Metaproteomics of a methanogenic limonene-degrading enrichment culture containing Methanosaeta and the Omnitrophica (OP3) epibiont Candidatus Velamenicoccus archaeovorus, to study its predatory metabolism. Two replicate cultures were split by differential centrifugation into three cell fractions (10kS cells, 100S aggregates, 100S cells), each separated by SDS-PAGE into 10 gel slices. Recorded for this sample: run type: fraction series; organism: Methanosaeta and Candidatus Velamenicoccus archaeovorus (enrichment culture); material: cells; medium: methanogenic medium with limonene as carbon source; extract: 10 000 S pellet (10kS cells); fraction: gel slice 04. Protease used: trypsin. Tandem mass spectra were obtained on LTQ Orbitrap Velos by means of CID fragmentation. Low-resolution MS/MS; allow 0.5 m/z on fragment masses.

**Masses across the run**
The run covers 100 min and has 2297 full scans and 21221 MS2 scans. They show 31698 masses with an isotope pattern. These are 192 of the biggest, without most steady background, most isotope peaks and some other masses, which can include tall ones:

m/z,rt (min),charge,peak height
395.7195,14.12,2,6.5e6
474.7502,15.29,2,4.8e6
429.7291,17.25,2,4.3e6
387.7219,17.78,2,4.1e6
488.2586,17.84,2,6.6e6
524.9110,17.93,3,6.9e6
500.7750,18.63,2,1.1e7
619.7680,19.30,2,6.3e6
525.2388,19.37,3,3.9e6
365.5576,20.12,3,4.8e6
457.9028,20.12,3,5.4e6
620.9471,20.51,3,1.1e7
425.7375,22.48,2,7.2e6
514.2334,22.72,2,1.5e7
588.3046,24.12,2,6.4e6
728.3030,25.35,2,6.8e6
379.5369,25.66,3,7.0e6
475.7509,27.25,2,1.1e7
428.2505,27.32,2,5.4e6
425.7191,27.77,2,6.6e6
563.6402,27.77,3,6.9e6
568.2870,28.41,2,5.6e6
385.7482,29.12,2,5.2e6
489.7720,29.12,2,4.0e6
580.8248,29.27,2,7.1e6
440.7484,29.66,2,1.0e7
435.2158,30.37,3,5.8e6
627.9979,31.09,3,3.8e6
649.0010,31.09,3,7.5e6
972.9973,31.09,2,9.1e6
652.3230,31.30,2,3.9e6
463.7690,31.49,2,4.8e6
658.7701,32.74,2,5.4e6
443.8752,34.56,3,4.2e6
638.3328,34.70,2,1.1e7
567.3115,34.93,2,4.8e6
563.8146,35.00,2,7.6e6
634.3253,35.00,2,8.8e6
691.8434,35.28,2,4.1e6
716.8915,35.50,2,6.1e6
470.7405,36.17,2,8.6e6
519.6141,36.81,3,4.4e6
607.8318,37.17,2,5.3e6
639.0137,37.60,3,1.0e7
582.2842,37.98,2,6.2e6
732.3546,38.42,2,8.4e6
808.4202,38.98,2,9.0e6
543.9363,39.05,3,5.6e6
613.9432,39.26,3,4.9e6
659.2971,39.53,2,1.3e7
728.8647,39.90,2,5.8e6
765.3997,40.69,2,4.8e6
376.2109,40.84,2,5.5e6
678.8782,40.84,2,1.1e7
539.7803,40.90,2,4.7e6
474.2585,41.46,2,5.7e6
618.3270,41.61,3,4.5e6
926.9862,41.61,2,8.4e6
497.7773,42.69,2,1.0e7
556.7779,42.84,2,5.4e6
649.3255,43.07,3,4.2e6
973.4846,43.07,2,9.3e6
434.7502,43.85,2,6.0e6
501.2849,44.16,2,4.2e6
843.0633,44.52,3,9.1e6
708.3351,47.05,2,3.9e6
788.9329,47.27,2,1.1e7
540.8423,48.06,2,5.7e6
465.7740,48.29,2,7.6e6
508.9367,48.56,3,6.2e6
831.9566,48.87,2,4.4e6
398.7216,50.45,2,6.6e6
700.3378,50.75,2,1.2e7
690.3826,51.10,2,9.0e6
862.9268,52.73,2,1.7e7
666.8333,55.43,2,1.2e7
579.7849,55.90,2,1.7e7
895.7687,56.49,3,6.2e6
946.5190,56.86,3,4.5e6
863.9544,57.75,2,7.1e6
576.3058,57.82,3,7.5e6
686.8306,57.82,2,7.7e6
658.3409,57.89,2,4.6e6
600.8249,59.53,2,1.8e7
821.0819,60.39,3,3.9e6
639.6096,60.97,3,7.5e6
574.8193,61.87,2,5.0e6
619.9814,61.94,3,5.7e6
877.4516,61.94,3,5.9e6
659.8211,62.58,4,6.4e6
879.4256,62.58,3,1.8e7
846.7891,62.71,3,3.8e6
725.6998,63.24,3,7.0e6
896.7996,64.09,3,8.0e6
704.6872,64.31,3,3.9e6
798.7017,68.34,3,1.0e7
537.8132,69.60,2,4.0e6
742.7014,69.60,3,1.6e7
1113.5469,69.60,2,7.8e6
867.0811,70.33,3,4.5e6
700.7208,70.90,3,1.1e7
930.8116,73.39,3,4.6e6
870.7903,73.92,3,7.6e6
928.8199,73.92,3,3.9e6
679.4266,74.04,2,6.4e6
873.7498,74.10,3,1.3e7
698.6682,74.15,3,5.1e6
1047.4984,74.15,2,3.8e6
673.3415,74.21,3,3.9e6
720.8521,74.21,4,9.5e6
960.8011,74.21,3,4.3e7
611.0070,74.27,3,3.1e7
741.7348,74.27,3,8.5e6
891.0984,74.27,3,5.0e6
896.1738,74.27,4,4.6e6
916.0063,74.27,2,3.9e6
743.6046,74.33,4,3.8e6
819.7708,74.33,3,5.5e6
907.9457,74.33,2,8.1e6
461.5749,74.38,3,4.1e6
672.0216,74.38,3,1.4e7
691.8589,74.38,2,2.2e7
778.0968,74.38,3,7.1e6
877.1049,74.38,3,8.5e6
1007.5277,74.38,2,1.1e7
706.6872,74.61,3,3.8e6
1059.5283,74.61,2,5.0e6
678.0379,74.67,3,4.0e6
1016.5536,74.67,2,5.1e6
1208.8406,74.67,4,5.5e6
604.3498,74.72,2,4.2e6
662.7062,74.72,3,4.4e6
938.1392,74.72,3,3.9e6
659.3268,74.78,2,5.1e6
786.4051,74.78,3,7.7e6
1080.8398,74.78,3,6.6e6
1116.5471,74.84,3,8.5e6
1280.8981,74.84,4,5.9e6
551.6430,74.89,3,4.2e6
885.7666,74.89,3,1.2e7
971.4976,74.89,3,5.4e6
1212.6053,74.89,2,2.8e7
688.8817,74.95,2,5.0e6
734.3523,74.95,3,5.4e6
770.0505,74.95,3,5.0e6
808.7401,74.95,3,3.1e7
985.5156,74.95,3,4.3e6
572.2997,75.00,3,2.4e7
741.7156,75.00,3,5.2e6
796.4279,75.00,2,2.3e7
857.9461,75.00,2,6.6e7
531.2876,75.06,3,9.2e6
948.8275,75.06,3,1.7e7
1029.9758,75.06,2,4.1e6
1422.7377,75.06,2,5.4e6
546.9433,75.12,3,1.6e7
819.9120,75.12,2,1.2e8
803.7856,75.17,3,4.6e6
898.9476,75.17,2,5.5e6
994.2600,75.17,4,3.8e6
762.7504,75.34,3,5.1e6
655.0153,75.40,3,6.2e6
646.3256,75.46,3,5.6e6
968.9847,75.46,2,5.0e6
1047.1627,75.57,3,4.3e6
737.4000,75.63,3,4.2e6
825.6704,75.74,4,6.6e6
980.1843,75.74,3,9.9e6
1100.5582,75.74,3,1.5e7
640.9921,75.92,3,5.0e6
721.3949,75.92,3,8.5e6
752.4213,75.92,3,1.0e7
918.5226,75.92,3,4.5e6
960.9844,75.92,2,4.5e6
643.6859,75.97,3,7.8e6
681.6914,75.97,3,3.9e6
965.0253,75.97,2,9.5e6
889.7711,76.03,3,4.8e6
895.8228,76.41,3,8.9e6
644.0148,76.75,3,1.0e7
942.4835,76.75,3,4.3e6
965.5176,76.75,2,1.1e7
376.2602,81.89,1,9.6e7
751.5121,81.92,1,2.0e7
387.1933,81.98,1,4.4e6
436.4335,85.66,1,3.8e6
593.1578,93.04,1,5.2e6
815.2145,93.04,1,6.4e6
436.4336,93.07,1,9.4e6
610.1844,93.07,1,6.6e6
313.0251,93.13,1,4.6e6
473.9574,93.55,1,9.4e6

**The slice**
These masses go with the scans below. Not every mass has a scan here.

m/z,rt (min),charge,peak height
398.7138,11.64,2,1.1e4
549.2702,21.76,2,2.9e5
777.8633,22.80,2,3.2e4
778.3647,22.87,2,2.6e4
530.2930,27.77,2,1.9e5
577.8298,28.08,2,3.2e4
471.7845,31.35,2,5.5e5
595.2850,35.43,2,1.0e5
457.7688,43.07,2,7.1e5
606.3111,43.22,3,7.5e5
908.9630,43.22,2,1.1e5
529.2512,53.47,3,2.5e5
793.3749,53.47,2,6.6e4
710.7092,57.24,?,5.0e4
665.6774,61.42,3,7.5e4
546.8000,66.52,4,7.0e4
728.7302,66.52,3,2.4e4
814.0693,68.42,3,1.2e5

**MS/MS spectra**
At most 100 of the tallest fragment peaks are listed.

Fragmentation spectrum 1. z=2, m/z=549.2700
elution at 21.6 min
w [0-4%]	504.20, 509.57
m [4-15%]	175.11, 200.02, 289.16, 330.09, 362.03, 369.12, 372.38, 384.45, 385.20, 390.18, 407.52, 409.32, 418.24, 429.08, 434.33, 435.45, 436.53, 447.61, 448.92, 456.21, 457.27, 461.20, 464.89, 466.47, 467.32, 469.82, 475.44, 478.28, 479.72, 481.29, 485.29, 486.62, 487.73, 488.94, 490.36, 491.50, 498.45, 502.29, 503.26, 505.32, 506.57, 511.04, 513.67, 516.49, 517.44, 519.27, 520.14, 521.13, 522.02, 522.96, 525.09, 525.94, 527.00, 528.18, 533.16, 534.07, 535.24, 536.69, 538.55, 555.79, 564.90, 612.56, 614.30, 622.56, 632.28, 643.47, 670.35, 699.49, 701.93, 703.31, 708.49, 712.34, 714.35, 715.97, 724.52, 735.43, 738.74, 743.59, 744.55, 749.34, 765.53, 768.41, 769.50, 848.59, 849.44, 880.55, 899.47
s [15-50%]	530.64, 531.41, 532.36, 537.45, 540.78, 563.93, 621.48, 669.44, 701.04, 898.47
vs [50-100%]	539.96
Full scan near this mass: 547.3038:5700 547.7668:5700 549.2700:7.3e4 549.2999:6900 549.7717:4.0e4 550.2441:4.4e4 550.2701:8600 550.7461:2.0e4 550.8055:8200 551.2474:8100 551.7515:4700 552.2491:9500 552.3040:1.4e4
Possible peptides: not identified

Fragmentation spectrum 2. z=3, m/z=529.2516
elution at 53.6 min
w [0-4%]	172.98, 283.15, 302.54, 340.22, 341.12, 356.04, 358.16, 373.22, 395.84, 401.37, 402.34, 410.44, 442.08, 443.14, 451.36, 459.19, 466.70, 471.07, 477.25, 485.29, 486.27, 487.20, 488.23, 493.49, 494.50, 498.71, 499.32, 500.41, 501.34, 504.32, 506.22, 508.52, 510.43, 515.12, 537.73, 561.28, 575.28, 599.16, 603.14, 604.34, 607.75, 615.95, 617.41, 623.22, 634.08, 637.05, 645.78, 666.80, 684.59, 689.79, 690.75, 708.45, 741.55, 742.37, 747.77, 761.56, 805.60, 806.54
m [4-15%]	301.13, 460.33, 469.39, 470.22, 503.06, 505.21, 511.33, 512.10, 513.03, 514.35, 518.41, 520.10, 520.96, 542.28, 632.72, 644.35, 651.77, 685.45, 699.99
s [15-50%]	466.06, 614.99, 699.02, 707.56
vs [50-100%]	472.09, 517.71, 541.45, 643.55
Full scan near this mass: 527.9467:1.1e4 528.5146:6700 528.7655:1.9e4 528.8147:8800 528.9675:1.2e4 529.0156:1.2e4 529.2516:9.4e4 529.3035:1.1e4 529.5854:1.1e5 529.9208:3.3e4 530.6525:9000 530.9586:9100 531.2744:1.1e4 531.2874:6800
Possible peptides:
- GDQGFGSFWSDVKR	0.99
Fragment matches:
604.34 → y5+
469.39 → y7++
513.03 → y8++
541.45 → y9++
614.99 → y10++
643.55 → y11++
707.56 → y12++
472.09 → y12+++
172.98 → b2+
301.13 → b3+
358.16 → b4+
505.21 → b5+
466.06 → y12-H2O+++
487.20 → b5-H2O+
506.22 → b5+ 13C

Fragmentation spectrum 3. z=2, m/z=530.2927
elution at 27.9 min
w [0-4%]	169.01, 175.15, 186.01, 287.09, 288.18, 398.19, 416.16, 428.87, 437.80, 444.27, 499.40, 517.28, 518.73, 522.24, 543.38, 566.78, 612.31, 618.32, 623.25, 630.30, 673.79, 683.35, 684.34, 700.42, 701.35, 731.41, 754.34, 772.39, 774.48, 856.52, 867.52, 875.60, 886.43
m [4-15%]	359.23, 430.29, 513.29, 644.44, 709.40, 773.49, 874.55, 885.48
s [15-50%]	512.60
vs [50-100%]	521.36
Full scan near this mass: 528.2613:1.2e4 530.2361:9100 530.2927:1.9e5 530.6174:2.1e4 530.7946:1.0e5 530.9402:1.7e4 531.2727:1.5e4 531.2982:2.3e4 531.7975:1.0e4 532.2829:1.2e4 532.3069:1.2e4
Possible peptides:
- GQTETLAAIR	0.99
Fragment matches:
175.15 → y1+
288.18 → y2+
359.23 → y3+
430.29 → y4+
543.38 → y5+
644.44 → y6+
773.49 → y7+
874.55 → y8+
186.01 → b2+
517.28 → b5+
630.30 → b6+
701.35 → b7+
772.39 → b8+
885.48 → b9+
856.52 → y8-H2O+
428.87 → y8-H2O++
612.31 → b6-H2O+
521.36 → precursor-H2O++
774.48 → y7+ 13C
875.60 → y8+ 13C
886.43 → b9+ 13C

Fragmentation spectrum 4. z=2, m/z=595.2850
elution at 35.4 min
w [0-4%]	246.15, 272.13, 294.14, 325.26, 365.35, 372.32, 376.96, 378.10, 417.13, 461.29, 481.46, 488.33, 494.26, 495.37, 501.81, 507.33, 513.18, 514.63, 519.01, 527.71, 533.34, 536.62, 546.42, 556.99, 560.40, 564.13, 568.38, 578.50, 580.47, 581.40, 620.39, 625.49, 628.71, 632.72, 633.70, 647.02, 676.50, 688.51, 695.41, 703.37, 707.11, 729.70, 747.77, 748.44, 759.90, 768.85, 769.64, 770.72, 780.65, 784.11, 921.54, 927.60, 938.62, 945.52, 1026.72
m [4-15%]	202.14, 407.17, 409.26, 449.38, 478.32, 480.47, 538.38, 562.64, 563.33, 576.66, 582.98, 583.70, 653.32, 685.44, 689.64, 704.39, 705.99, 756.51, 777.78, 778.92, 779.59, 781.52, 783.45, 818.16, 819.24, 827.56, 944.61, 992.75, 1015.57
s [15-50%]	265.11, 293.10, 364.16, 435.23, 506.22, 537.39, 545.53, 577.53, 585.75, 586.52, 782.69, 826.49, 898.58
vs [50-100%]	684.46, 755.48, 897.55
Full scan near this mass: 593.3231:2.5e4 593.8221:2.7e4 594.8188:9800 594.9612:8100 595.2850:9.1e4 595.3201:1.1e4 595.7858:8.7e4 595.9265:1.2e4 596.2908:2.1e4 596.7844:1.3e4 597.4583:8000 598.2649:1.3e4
Possible peptides:
- YEAAAFQYAR	0.99
Fragment matches:
246.15 → y2+
409.26 → y3+
537.39 → y4+
684.46 → y5+
755.48 → y6+
826.49 → y7+
897.55 → y8+
449.38 → y8++
293.10 → b2+
364.16 → b3+
435.23 → b4+
506.22 → b5+
653.32 → b6+
781.52 → b7+
1015.57 → b9+
417.13 → b4-H2O+
488.33 → b5-H2O+
265.11 → a2+
407.17 → a4+
586.52 → precursor-H2O++
365.35 → b3+ 13C
507.33 → b5+ 13C
538.38 → y4+ 13C
685.44 → y5+ 13C
756.51 → y6+ 13C
827.56 → y7+ 13C
898.58 → y8+ 13C

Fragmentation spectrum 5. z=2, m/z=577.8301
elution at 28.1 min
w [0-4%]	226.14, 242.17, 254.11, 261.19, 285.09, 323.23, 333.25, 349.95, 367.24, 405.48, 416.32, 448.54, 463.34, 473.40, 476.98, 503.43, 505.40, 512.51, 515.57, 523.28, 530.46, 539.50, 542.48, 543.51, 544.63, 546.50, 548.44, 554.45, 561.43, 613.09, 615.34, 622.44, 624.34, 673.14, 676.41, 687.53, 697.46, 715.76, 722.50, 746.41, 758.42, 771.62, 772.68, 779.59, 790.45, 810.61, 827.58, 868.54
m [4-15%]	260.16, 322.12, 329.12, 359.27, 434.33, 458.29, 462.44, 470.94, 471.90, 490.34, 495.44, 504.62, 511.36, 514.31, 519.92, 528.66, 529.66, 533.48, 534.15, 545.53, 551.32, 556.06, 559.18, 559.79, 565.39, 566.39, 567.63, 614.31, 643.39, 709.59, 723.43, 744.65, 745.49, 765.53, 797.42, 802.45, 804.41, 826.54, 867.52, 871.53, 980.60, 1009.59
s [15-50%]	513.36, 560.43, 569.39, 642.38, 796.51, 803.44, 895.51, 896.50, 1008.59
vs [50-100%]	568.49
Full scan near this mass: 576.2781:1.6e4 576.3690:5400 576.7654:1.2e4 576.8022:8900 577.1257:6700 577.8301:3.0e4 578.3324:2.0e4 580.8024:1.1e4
Possible peptides:
- RGDELAPGVLK	0.99
Fragment matches:
260.16 → y2+
359.27 → y3+
416.32 → y4+
513.36 → y5+
697.46 → y7+
826.54 → y8+
329.12 → b3+
458.29 → b4+
642.38 → b6+
796.51 → b8+
895.51 → b9+
1008.59 → b10+
242.17 → y2-H2O+
566.39 → y6-H2O+
624.34 → b6-H2O+
568.49 → precursor-H2O++
514.31 → y5+ 13C
643.39 → b6+ 13C
797.42 → b8+ 13C
827.58 → y8+ 13C
896.50 → b9+ 13C
1009.59 → b10+ 13C

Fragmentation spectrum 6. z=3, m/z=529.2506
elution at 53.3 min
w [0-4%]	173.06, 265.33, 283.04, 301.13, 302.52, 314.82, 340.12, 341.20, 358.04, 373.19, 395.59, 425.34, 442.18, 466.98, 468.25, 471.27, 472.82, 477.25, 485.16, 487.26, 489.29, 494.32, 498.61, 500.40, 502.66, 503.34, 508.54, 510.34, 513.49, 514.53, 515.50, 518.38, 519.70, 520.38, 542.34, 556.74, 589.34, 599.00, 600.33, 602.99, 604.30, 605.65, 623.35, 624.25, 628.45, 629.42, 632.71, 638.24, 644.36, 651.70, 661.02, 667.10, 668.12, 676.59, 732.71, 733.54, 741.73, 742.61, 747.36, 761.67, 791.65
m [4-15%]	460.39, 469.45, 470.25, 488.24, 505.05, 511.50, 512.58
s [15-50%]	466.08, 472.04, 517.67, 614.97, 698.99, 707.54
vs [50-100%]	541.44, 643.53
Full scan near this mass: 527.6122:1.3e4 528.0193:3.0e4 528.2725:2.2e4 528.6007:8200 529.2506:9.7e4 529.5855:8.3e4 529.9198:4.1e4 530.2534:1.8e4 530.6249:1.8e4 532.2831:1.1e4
Same precursor as scan 2 and at about the same time. Recurring here: that scan's y5+, y7++, y8++, y9++, y10++, y11++, y12++ and y12+++.
Possible peptides:
- GDQGFGSFWSDVKR	0.99
Fragment matches:
604.30 → y5+
469.45 → y7++
512.58 → y8++
541.44 → y9++
614.97 → y10++
643.53 → y11++
707.54 → y12++
472.04 → y12+++
173.06 → b2+
301.13 → b3+
358.04 → b4+
505.05 → b5+
466.08 → y12-H2O+++
340.12 → b4-H2O+
488.24 → b5-NH3+
489.29 → b5-NH3+ 13C

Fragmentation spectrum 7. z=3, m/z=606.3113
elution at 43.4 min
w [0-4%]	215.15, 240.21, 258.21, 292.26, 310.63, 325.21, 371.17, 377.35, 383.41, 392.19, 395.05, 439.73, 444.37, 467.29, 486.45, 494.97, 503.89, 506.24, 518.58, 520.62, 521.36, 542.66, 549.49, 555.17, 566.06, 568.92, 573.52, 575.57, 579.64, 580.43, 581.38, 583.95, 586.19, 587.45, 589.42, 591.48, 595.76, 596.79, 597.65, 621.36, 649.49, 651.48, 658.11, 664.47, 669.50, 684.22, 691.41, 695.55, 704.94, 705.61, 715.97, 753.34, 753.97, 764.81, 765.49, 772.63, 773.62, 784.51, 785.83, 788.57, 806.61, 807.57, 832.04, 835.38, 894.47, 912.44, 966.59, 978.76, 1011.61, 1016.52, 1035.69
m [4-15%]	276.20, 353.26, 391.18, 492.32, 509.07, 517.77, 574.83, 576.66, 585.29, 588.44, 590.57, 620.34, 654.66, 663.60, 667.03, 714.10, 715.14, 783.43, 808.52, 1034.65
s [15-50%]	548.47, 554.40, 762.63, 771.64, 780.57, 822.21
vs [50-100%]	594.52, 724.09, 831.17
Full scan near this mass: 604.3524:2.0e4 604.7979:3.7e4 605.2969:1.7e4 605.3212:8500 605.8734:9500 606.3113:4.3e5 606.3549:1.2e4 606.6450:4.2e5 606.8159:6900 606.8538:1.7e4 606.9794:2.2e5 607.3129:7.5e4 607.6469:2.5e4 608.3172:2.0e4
Possible peptides:
- GVTINIAHVEYQTDTR	0.99
Fragment matches:
276.20 → y2+
391.18 → y3+
492.32 → y4+
620.34 → y5+
783.43 → y6+
912.44 → y7+
574.83 → y9++
667.03 → y11++
724.09 → y12++
780.57 → y13++
831.17 → y14++
554.40 → y14+++
1034.65 → b10+
663.60 → b12++
714.10 → b13++
715.14 → y12-H2O++
240.21 → b3-H2O+
353.26 → b4-H2O+
580.43 → b6-H2O+
762.63 → b14-H2O++
771.64 → b14++ or y13-H2O++
822.21 → b15++ or y14-H2O++
621.36 → y5+ 13C
784.51 → y6+ 13C
1035.69 → b10+ 13C

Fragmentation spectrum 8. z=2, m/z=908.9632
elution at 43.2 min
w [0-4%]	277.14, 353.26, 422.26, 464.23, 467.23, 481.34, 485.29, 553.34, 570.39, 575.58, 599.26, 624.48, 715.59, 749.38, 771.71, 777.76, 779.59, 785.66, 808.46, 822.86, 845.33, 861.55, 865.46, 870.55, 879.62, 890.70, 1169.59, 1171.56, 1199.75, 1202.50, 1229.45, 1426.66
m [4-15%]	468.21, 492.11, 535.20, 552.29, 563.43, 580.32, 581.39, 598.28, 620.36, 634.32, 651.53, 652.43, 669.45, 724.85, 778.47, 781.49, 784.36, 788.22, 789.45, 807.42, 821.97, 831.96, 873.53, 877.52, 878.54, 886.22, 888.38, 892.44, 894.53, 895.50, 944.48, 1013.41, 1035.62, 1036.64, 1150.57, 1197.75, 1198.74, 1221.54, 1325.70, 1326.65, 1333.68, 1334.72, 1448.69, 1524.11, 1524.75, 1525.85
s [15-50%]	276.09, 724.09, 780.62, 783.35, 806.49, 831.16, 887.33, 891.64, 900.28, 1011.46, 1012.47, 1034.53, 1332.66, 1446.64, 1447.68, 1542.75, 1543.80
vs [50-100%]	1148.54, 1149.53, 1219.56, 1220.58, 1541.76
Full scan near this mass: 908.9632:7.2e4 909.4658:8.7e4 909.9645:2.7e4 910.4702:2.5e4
Same neutral mass as scan 7, in a different charge state and at about the same time. Recurring here: scan 7's b10+, y2+, y4+, y5+, y6+, y12++, y13++ and y14++.
Possible peptides:
- GVTINIAHVEYQTDTR	0.99
Fragment matches:
276.09 → y2+
492.11 → y4+
620.36 → y5+
783.35 → y6+
1011.46 → y8+
1148.54 → y9+
1219.56 → y10+
1332.66 → y11+
1446.64 → y12+
724.09 → y12++
780.62 → y13++
831.16 → y14++
485.29 → b5+
598.28 → b6+
669.45 → b7+
806.49 → b8+
1034.53 → b10+
1197.75 → b11+
1325.70 → b12+
1426.66 → b13+
1541.76 → b14+
1202.50 → y10-NH3+
353.26 → b4-H2O+
467.23 → b5-H2O+
468.21 → b5-NH3+
580.32 → b6-H2O+
581.39 → b6-NH3+
652.43 → b7-NH3+
1524.75 → b14-NH3+
570.39 → a6+
778.47 → a8+
877.52 → a9+
1169.59 → a11+
900.28 → precursor-H2O++
599.26 → b6+ 13C
784.36 → y6+ 13C
807.42 → b8+ 13C
1012.47 → y8+ 13C
1035.62 → b10+ 13C
1149.53 → y9+ 13C
1198.74 → b11+ 13C
1220.58 → y10+ 13C
1326.65 → b12+ 13C
1333.68 → y11+ 13C
1447.68 → y12+ 13C
1525.85 → b14-NH3+ 13C
1542.75 → b14+ 13C

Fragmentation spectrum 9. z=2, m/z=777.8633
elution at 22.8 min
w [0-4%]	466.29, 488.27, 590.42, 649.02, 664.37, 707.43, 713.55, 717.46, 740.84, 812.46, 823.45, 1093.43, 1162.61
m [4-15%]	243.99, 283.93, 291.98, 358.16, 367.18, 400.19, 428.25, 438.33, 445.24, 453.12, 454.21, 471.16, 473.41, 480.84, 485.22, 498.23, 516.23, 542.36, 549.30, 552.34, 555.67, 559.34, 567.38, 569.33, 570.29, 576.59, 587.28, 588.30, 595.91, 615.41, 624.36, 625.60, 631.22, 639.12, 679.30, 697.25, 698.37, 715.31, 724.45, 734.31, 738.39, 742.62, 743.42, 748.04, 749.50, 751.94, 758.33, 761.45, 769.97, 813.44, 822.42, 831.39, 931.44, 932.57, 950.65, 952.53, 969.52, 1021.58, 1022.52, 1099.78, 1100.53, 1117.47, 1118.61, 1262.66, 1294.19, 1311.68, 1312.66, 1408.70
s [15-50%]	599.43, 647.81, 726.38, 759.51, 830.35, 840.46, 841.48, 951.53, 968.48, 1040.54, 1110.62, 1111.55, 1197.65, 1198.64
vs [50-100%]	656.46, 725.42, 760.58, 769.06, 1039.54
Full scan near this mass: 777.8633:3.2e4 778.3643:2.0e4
Possible peptides:
- GWNSAAQDTGEYKK	0.99
Fragment matches:
438.33 → y3+
567.38 → y4+
624.36 → y5+
725.42 → y6+
840.46 → y7+
968.48 → y8+
1039.54 → y9+
1110.62 → y10+
1197.65 → y11+
599.43 → y11++
1311.68 → y12+
656.46 → y12++
749.50 → y13++
358.16 → b3+
445.24 → b4+
516.23 → b5+
587.28 → b6+
715.31 → b7+
830.35 → b8+
931.44 → b9+
1117.47 → b11+
1408.70 → b13+
549.30 → y4-H2O+
707.43 → y6-H2O+
822.42 → y7-H2O+
951.53 → y8-NH3+
1021.58 → y9-H2O+
1022.52 → y9-NH3+
428.25 → b4-NH3+
498.23 → b5-H2O+
569.33 → b6-H2O+
570.29 → b6-NH3+
698.37 → b7-NH3+
812.46 → b8-H2O+
813.44 → b8-NH3+
1100.53 → b11-NH3+
488.27 → a5+
559.34 → a6+
769.06 → precursor-H2O++
588.30 → b6+ 13C
726.38 → y6+ 13C
831.39 → b8+ 13C
841.48 → y7+ 13C
952.53 → y8-NH3+ 13C
969.52 → y8+ 13C
1040.54 → y9+ 13C
1111.55 → y10+ 13C
1118.61 → b11+ 13C
1198.64 → y11+ 13C
1312.66 → y12+ 13C

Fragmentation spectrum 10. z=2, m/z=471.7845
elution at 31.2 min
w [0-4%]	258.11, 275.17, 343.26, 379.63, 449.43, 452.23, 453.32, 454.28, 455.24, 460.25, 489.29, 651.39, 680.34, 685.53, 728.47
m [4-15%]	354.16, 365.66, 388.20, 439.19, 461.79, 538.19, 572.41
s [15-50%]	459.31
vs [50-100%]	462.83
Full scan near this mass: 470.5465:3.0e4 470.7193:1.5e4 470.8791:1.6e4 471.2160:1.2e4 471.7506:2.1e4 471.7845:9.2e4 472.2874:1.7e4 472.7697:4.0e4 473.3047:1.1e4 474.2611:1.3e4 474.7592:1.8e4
Possible peptides:
- QEIIALQK	0.99
Fragment matches:
275.17 → y2+
388.20 → y3+
459.31 → y4+
572.41 → y5+
685.53 → y6+
354.16 → b3-NH3+
462.83 → precursor-H2O++
460.25 → y4+ 13C

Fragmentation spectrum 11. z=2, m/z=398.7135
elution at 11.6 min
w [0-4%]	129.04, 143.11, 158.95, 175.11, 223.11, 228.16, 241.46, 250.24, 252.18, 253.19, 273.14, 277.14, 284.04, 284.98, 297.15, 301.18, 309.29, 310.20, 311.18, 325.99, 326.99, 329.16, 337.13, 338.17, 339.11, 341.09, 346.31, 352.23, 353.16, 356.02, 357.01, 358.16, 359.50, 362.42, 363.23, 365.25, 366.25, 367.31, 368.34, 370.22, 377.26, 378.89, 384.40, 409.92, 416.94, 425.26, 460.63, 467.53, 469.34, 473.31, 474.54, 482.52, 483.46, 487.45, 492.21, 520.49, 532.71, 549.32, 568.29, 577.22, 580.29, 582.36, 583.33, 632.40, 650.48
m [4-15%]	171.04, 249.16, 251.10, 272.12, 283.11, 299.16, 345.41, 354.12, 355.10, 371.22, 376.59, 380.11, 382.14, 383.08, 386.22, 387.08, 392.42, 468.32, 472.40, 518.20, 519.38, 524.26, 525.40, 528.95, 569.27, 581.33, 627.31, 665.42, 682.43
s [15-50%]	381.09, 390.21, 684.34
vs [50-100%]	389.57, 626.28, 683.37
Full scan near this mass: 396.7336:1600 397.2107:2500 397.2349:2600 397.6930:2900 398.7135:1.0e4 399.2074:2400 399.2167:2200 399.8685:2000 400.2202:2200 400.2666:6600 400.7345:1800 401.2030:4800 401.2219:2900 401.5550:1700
Possible peptides:
- IGGTGTYK	0.99
Fragment matches:
310.20 → y2+
468.32 → y4+
569.27 → y5+
626.28 → y6+
683.37 → y7+
171.04 → b2+
228.16 → b3+
329.16 → b4+
386.22 → b5+
311.18 → b4-H2O+
143.11 → a2+
389.57 → precursor-H2O++
627.31 → y6+ 13C
684.34 → y7+ 13C

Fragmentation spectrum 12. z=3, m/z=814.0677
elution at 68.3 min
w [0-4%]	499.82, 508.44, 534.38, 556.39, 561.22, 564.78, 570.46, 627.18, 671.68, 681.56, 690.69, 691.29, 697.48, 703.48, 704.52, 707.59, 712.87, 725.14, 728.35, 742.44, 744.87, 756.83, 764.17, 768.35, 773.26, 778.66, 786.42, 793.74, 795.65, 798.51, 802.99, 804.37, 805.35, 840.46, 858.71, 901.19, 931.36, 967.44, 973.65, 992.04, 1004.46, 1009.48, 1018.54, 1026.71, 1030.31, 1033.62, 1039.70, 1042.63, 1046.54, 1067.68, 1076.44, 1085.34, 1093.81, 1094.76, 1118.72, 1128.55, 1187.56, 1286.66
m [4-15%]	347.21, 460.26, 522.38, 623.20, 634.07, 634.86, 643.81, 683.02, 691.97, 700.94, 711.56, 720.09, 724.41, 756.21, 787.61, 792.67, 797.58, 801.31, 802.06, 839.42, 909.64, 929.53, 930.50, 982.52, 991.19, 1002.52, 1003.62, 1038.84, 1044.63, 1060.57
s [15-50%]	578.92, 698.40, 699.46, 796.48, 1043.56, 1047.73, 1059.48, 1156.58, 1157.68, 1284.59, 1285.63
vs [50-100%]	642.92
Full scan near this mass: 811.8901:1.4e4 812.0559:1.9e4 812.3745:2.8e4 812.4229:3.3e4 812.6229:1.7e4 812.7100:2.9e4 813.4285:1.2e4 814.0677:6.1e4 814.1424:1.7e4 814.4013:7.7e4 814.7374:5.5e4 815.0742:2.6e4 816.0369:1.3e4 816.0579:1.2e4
Possible peptides:
- AFAHEFILNLPQGYDTYIGDR	0.99
Fragment matches:
347.21 → y3+
460.26 → y4+
724.41 → y6+
839.42 → y7+
1002.52 → y8+
1059.48 → y9+
1187.56 → y10+
1284.59 → y11+
642.92 → y11++
699.46 → y12++
929.53 → b8+
1043.56 → b9+
522.38 → b9++
1156.58 → b10+
578.92 → b10++
720.09 → b13++
991.19 → b17++
1047.73 → b18++
840.46 → y7+ 13C
930.50 → b8+ 13C
1003.62 → y8+ 13C
1044.63 → b9+ 13C
1060.57 → y9+ 13C
1157.68 → b10+ 13C
1285.63 → y11+ 13C

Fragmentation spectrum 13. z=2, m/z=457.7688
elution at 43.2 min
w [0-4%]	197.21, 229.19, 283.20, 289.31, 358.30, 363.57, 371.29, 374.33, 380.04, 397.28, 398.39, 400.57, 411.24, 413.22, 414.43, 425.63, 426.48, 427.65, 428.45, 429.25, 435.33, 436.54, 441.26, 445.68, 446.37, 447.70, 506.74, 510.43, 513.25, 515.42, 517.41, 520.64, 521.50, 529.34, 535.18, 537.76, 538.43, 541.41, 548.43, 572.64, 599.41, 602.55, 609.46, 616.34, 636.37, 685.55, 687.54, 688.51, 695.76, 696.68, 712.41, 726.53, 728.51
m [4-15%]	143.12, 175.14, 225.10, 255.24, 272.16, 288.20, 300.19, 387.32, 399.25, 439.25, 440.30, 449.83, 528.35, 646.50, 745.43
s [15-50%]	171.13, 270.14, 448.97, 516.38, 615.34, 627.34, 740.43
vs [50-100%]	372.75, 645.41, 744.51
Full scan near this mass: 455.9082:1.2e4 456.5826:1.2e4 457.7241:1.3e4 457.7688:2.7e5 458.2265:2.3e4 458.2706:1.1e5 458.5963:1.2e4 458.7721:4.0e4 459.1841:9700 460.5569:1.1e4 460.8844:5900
Possible peptides:
- GIVEEVIR	0.99
Fragment matches:
175.14 → y1+
288.20 → y2+
387.32 → y3+
516.38 → y4+
645.41 → y5+
744.51 → y6+
372.75 → y6++
429.25 → y7++
171.13 → b2+
270.14 → b3+
399.25 → b4+
528.35 → b5+
627.34 → b6+
740.43 → b7+
143.12 → a2+
371.29 → a4+
448.97 → precursor-H2O++
517.41 → y4+ 13C
529.34 → b5+ 13C
646.50 → y5+ 13C
745.43 → y6+ 13C

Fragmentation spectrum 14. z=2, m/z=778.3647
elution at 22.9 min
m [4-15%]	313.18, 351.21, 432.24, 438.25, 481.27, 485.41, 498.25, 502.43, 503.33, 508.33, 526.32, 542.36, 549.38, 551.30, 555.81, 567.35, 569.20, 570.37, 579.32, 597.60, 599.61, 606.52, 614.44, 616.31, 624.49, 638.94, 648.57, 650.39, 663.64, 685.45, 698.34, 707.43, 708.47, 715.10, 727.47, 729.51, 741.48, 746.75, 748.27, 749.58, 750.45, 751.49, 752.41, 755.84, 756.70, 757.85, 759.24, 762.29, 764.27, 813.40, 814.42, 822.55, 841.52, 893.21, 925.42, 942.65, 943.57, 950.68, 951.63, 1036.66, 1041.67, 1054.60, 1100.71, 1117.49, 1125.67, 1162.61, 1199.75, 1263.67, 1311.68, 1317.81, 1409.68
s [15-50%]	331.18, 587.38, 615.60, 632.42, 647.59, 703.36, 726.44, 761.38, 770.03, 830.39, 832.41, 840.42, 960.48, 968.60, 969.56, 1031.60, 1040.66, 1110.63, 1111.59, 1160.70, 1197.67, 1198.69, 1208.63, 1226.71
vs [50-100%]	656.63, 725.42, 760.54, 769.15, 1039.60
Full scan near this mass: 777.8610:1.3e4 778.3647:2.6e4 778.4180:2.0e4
Possible peptides:
- GWNSAAQDTGEYKK selected as M+1	0.99
Fragment matches:
438.25 → y3+
567.35 → y4+
624.49 → y5+
725.42 → y6+
840.42 → y7+
968.60 → y8+
1039.60 → y9+
1110.63 → y10+
555.81 → y10++
1197.67 → y11+
599.61 → y11++
1311.68 → y12+
656.63 → y12++
749.58 → y13++
587.38 → b6+
830.39 → b8+
1117.49 → b11+
549.38 → y4-H2O+
707.43 → y6-H2O+
822.55 → y7-H2O+
950.68 → y8-H2O+
498.25 → b5-H2O+
698.34 → b7-NH3+
813.40 → b8-NH3+
1263.67 → b12-NH3+
769.15 → precursor-H2O++
726.44 → y6+ 13C
841.52 → y7+ 13C
1040.66 → y9+ 13C
1111.59 → y10+ 13C
1198.69 → y11+ 13C

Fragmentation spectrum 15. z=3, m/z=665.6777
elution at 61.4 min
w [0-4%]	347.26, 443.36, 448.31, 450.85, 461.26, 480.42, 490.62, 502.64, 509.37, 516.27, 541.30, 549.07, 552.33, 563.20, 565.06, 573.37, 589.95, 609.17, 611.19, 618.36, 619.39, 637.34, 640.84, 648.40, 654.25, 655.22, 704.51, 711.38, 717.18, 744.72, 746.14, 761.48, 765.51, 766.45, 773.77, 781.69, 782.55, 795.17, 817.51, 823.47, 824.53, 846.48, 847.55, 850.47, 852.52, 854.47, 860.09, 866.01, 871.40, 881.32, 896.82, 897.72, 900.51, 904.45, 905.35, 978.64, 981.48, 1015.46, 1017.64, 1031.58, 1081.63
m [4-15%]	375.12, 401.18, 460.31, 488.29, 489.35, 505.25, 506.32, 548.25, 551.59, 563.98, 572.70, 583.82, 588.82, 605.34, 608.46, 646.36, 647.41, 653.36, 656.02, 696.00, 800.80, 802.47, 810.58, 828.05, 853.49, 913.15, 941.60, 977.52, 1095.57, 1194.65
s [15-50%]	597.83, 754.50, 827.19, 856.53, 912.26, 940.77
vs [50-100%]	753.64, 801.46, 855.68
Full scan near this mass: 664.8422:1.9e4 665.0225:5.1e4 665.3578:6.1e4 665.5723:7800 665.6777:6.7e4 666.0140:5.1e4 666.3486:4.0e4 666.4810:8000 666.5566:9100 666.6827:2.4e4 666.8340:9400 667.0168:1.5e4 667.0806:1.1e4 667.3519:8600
Possible peptides:
- YRIDGVLYDVPVPETMK	0.99
Fragment matches:
801.46 → y7+
401.18 → y7++
900.51 → y8+
450.85 → y8++
817.51 → b7+
1095.57 → b9+
1194.65 → b10+
597.83 → b10++
548.25 → b4+ or b9++
802.47 → y7+ 13C

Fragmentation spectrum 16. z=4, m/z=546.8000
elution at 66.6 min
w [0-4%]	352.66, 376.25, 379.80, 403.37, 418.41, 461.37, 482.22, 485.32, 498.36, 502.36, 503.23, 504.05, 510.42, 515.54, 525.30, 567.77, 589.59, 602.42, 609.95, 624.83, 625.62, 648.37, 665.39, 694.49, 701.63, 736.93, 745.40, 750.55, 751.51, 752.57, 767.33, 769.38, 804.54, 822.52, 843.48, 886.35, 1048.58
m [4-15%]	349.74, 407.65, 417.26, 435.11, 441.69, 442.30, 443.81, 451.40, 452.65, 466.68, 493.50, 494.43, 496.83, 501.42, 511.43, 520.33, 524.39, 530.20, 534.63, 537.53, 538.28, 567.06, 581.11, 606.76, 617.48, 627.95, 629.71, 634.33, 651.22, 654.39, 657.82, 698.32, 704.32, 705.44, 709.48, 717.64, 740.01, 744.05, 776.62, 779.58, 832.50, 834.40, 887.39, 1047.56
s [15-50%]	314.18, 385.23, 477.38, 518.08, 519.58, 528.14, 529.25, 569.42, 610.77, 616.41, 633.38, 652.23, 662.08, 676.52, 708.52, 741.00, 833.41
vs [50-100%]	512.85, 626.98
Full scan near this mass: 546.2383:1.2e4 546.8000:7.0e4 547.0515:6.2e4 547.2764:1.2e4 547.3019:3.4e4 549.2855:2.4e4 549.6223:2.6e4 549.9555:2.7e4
Possible peptides:
- KDIYLAEVDIAALAAPAHFR	0.99
Fragment matches:
314.18 → y5++
698.32 → y6+
349.74 → y6++
769.38 → y7+
385.23 → y7++
441.69 → y8++
477.38 → y9++
512.85 → y10++
569.42 → y11++
626.98 → y12++
676.52 → y13++
451.40 → y13+++
741.00 → y14++
776.62 → y15++
518.08 → y15+++
633.38 → b5+
704.32 → b6+
833.41 → b7+
417.26 → b7++
1047.56 → b9+
524.39 → b9++
581.11 → b10++
652.23 → b12++
708.52 → b13++
744.05 → b14++
616.41 → b11++ or b5-NH3+
634.33 → b5+ 13C
705.44 → b6+ 13C
834.40 → b7+ 13C
1048.58 → b9+ 13C

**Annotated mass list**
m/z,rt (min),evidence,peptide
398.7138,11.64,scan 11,IGGTGTYK
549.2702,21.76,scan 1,unknown
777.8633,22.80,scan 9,GWNSAAQDTGEYKK
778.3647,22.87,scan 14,GWNSAAQDTGEYKK selected as M+1
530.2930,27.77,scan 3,GQTETLAAIR
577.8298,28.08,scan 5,RGDELAPGVLK
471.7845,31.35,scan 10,QEIIALQK
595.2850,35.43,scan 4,YEAAAFQYAR
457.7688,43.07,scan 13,GIVEEVIR
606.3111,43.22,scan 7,GVTINIAHVEYQTDTR
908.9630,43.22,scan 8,GVTINIAHVEYQTDTR
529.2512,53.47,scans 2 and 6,GDQGFGSFWSDVKR
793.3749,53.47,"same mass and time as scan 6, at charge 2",GDQGFGSFWSDVKR
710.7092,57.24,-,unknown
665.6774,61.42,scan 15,YRIDGVLYDVPVPETMK
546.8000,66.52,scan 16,KDIYLAEVDIAALAAPAHFR
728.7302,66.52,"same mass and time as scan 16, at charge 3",KDIYLAEVDIAALAAPAHFR
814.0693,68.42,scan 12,AFAHEFILNLPQGYDTYIGDR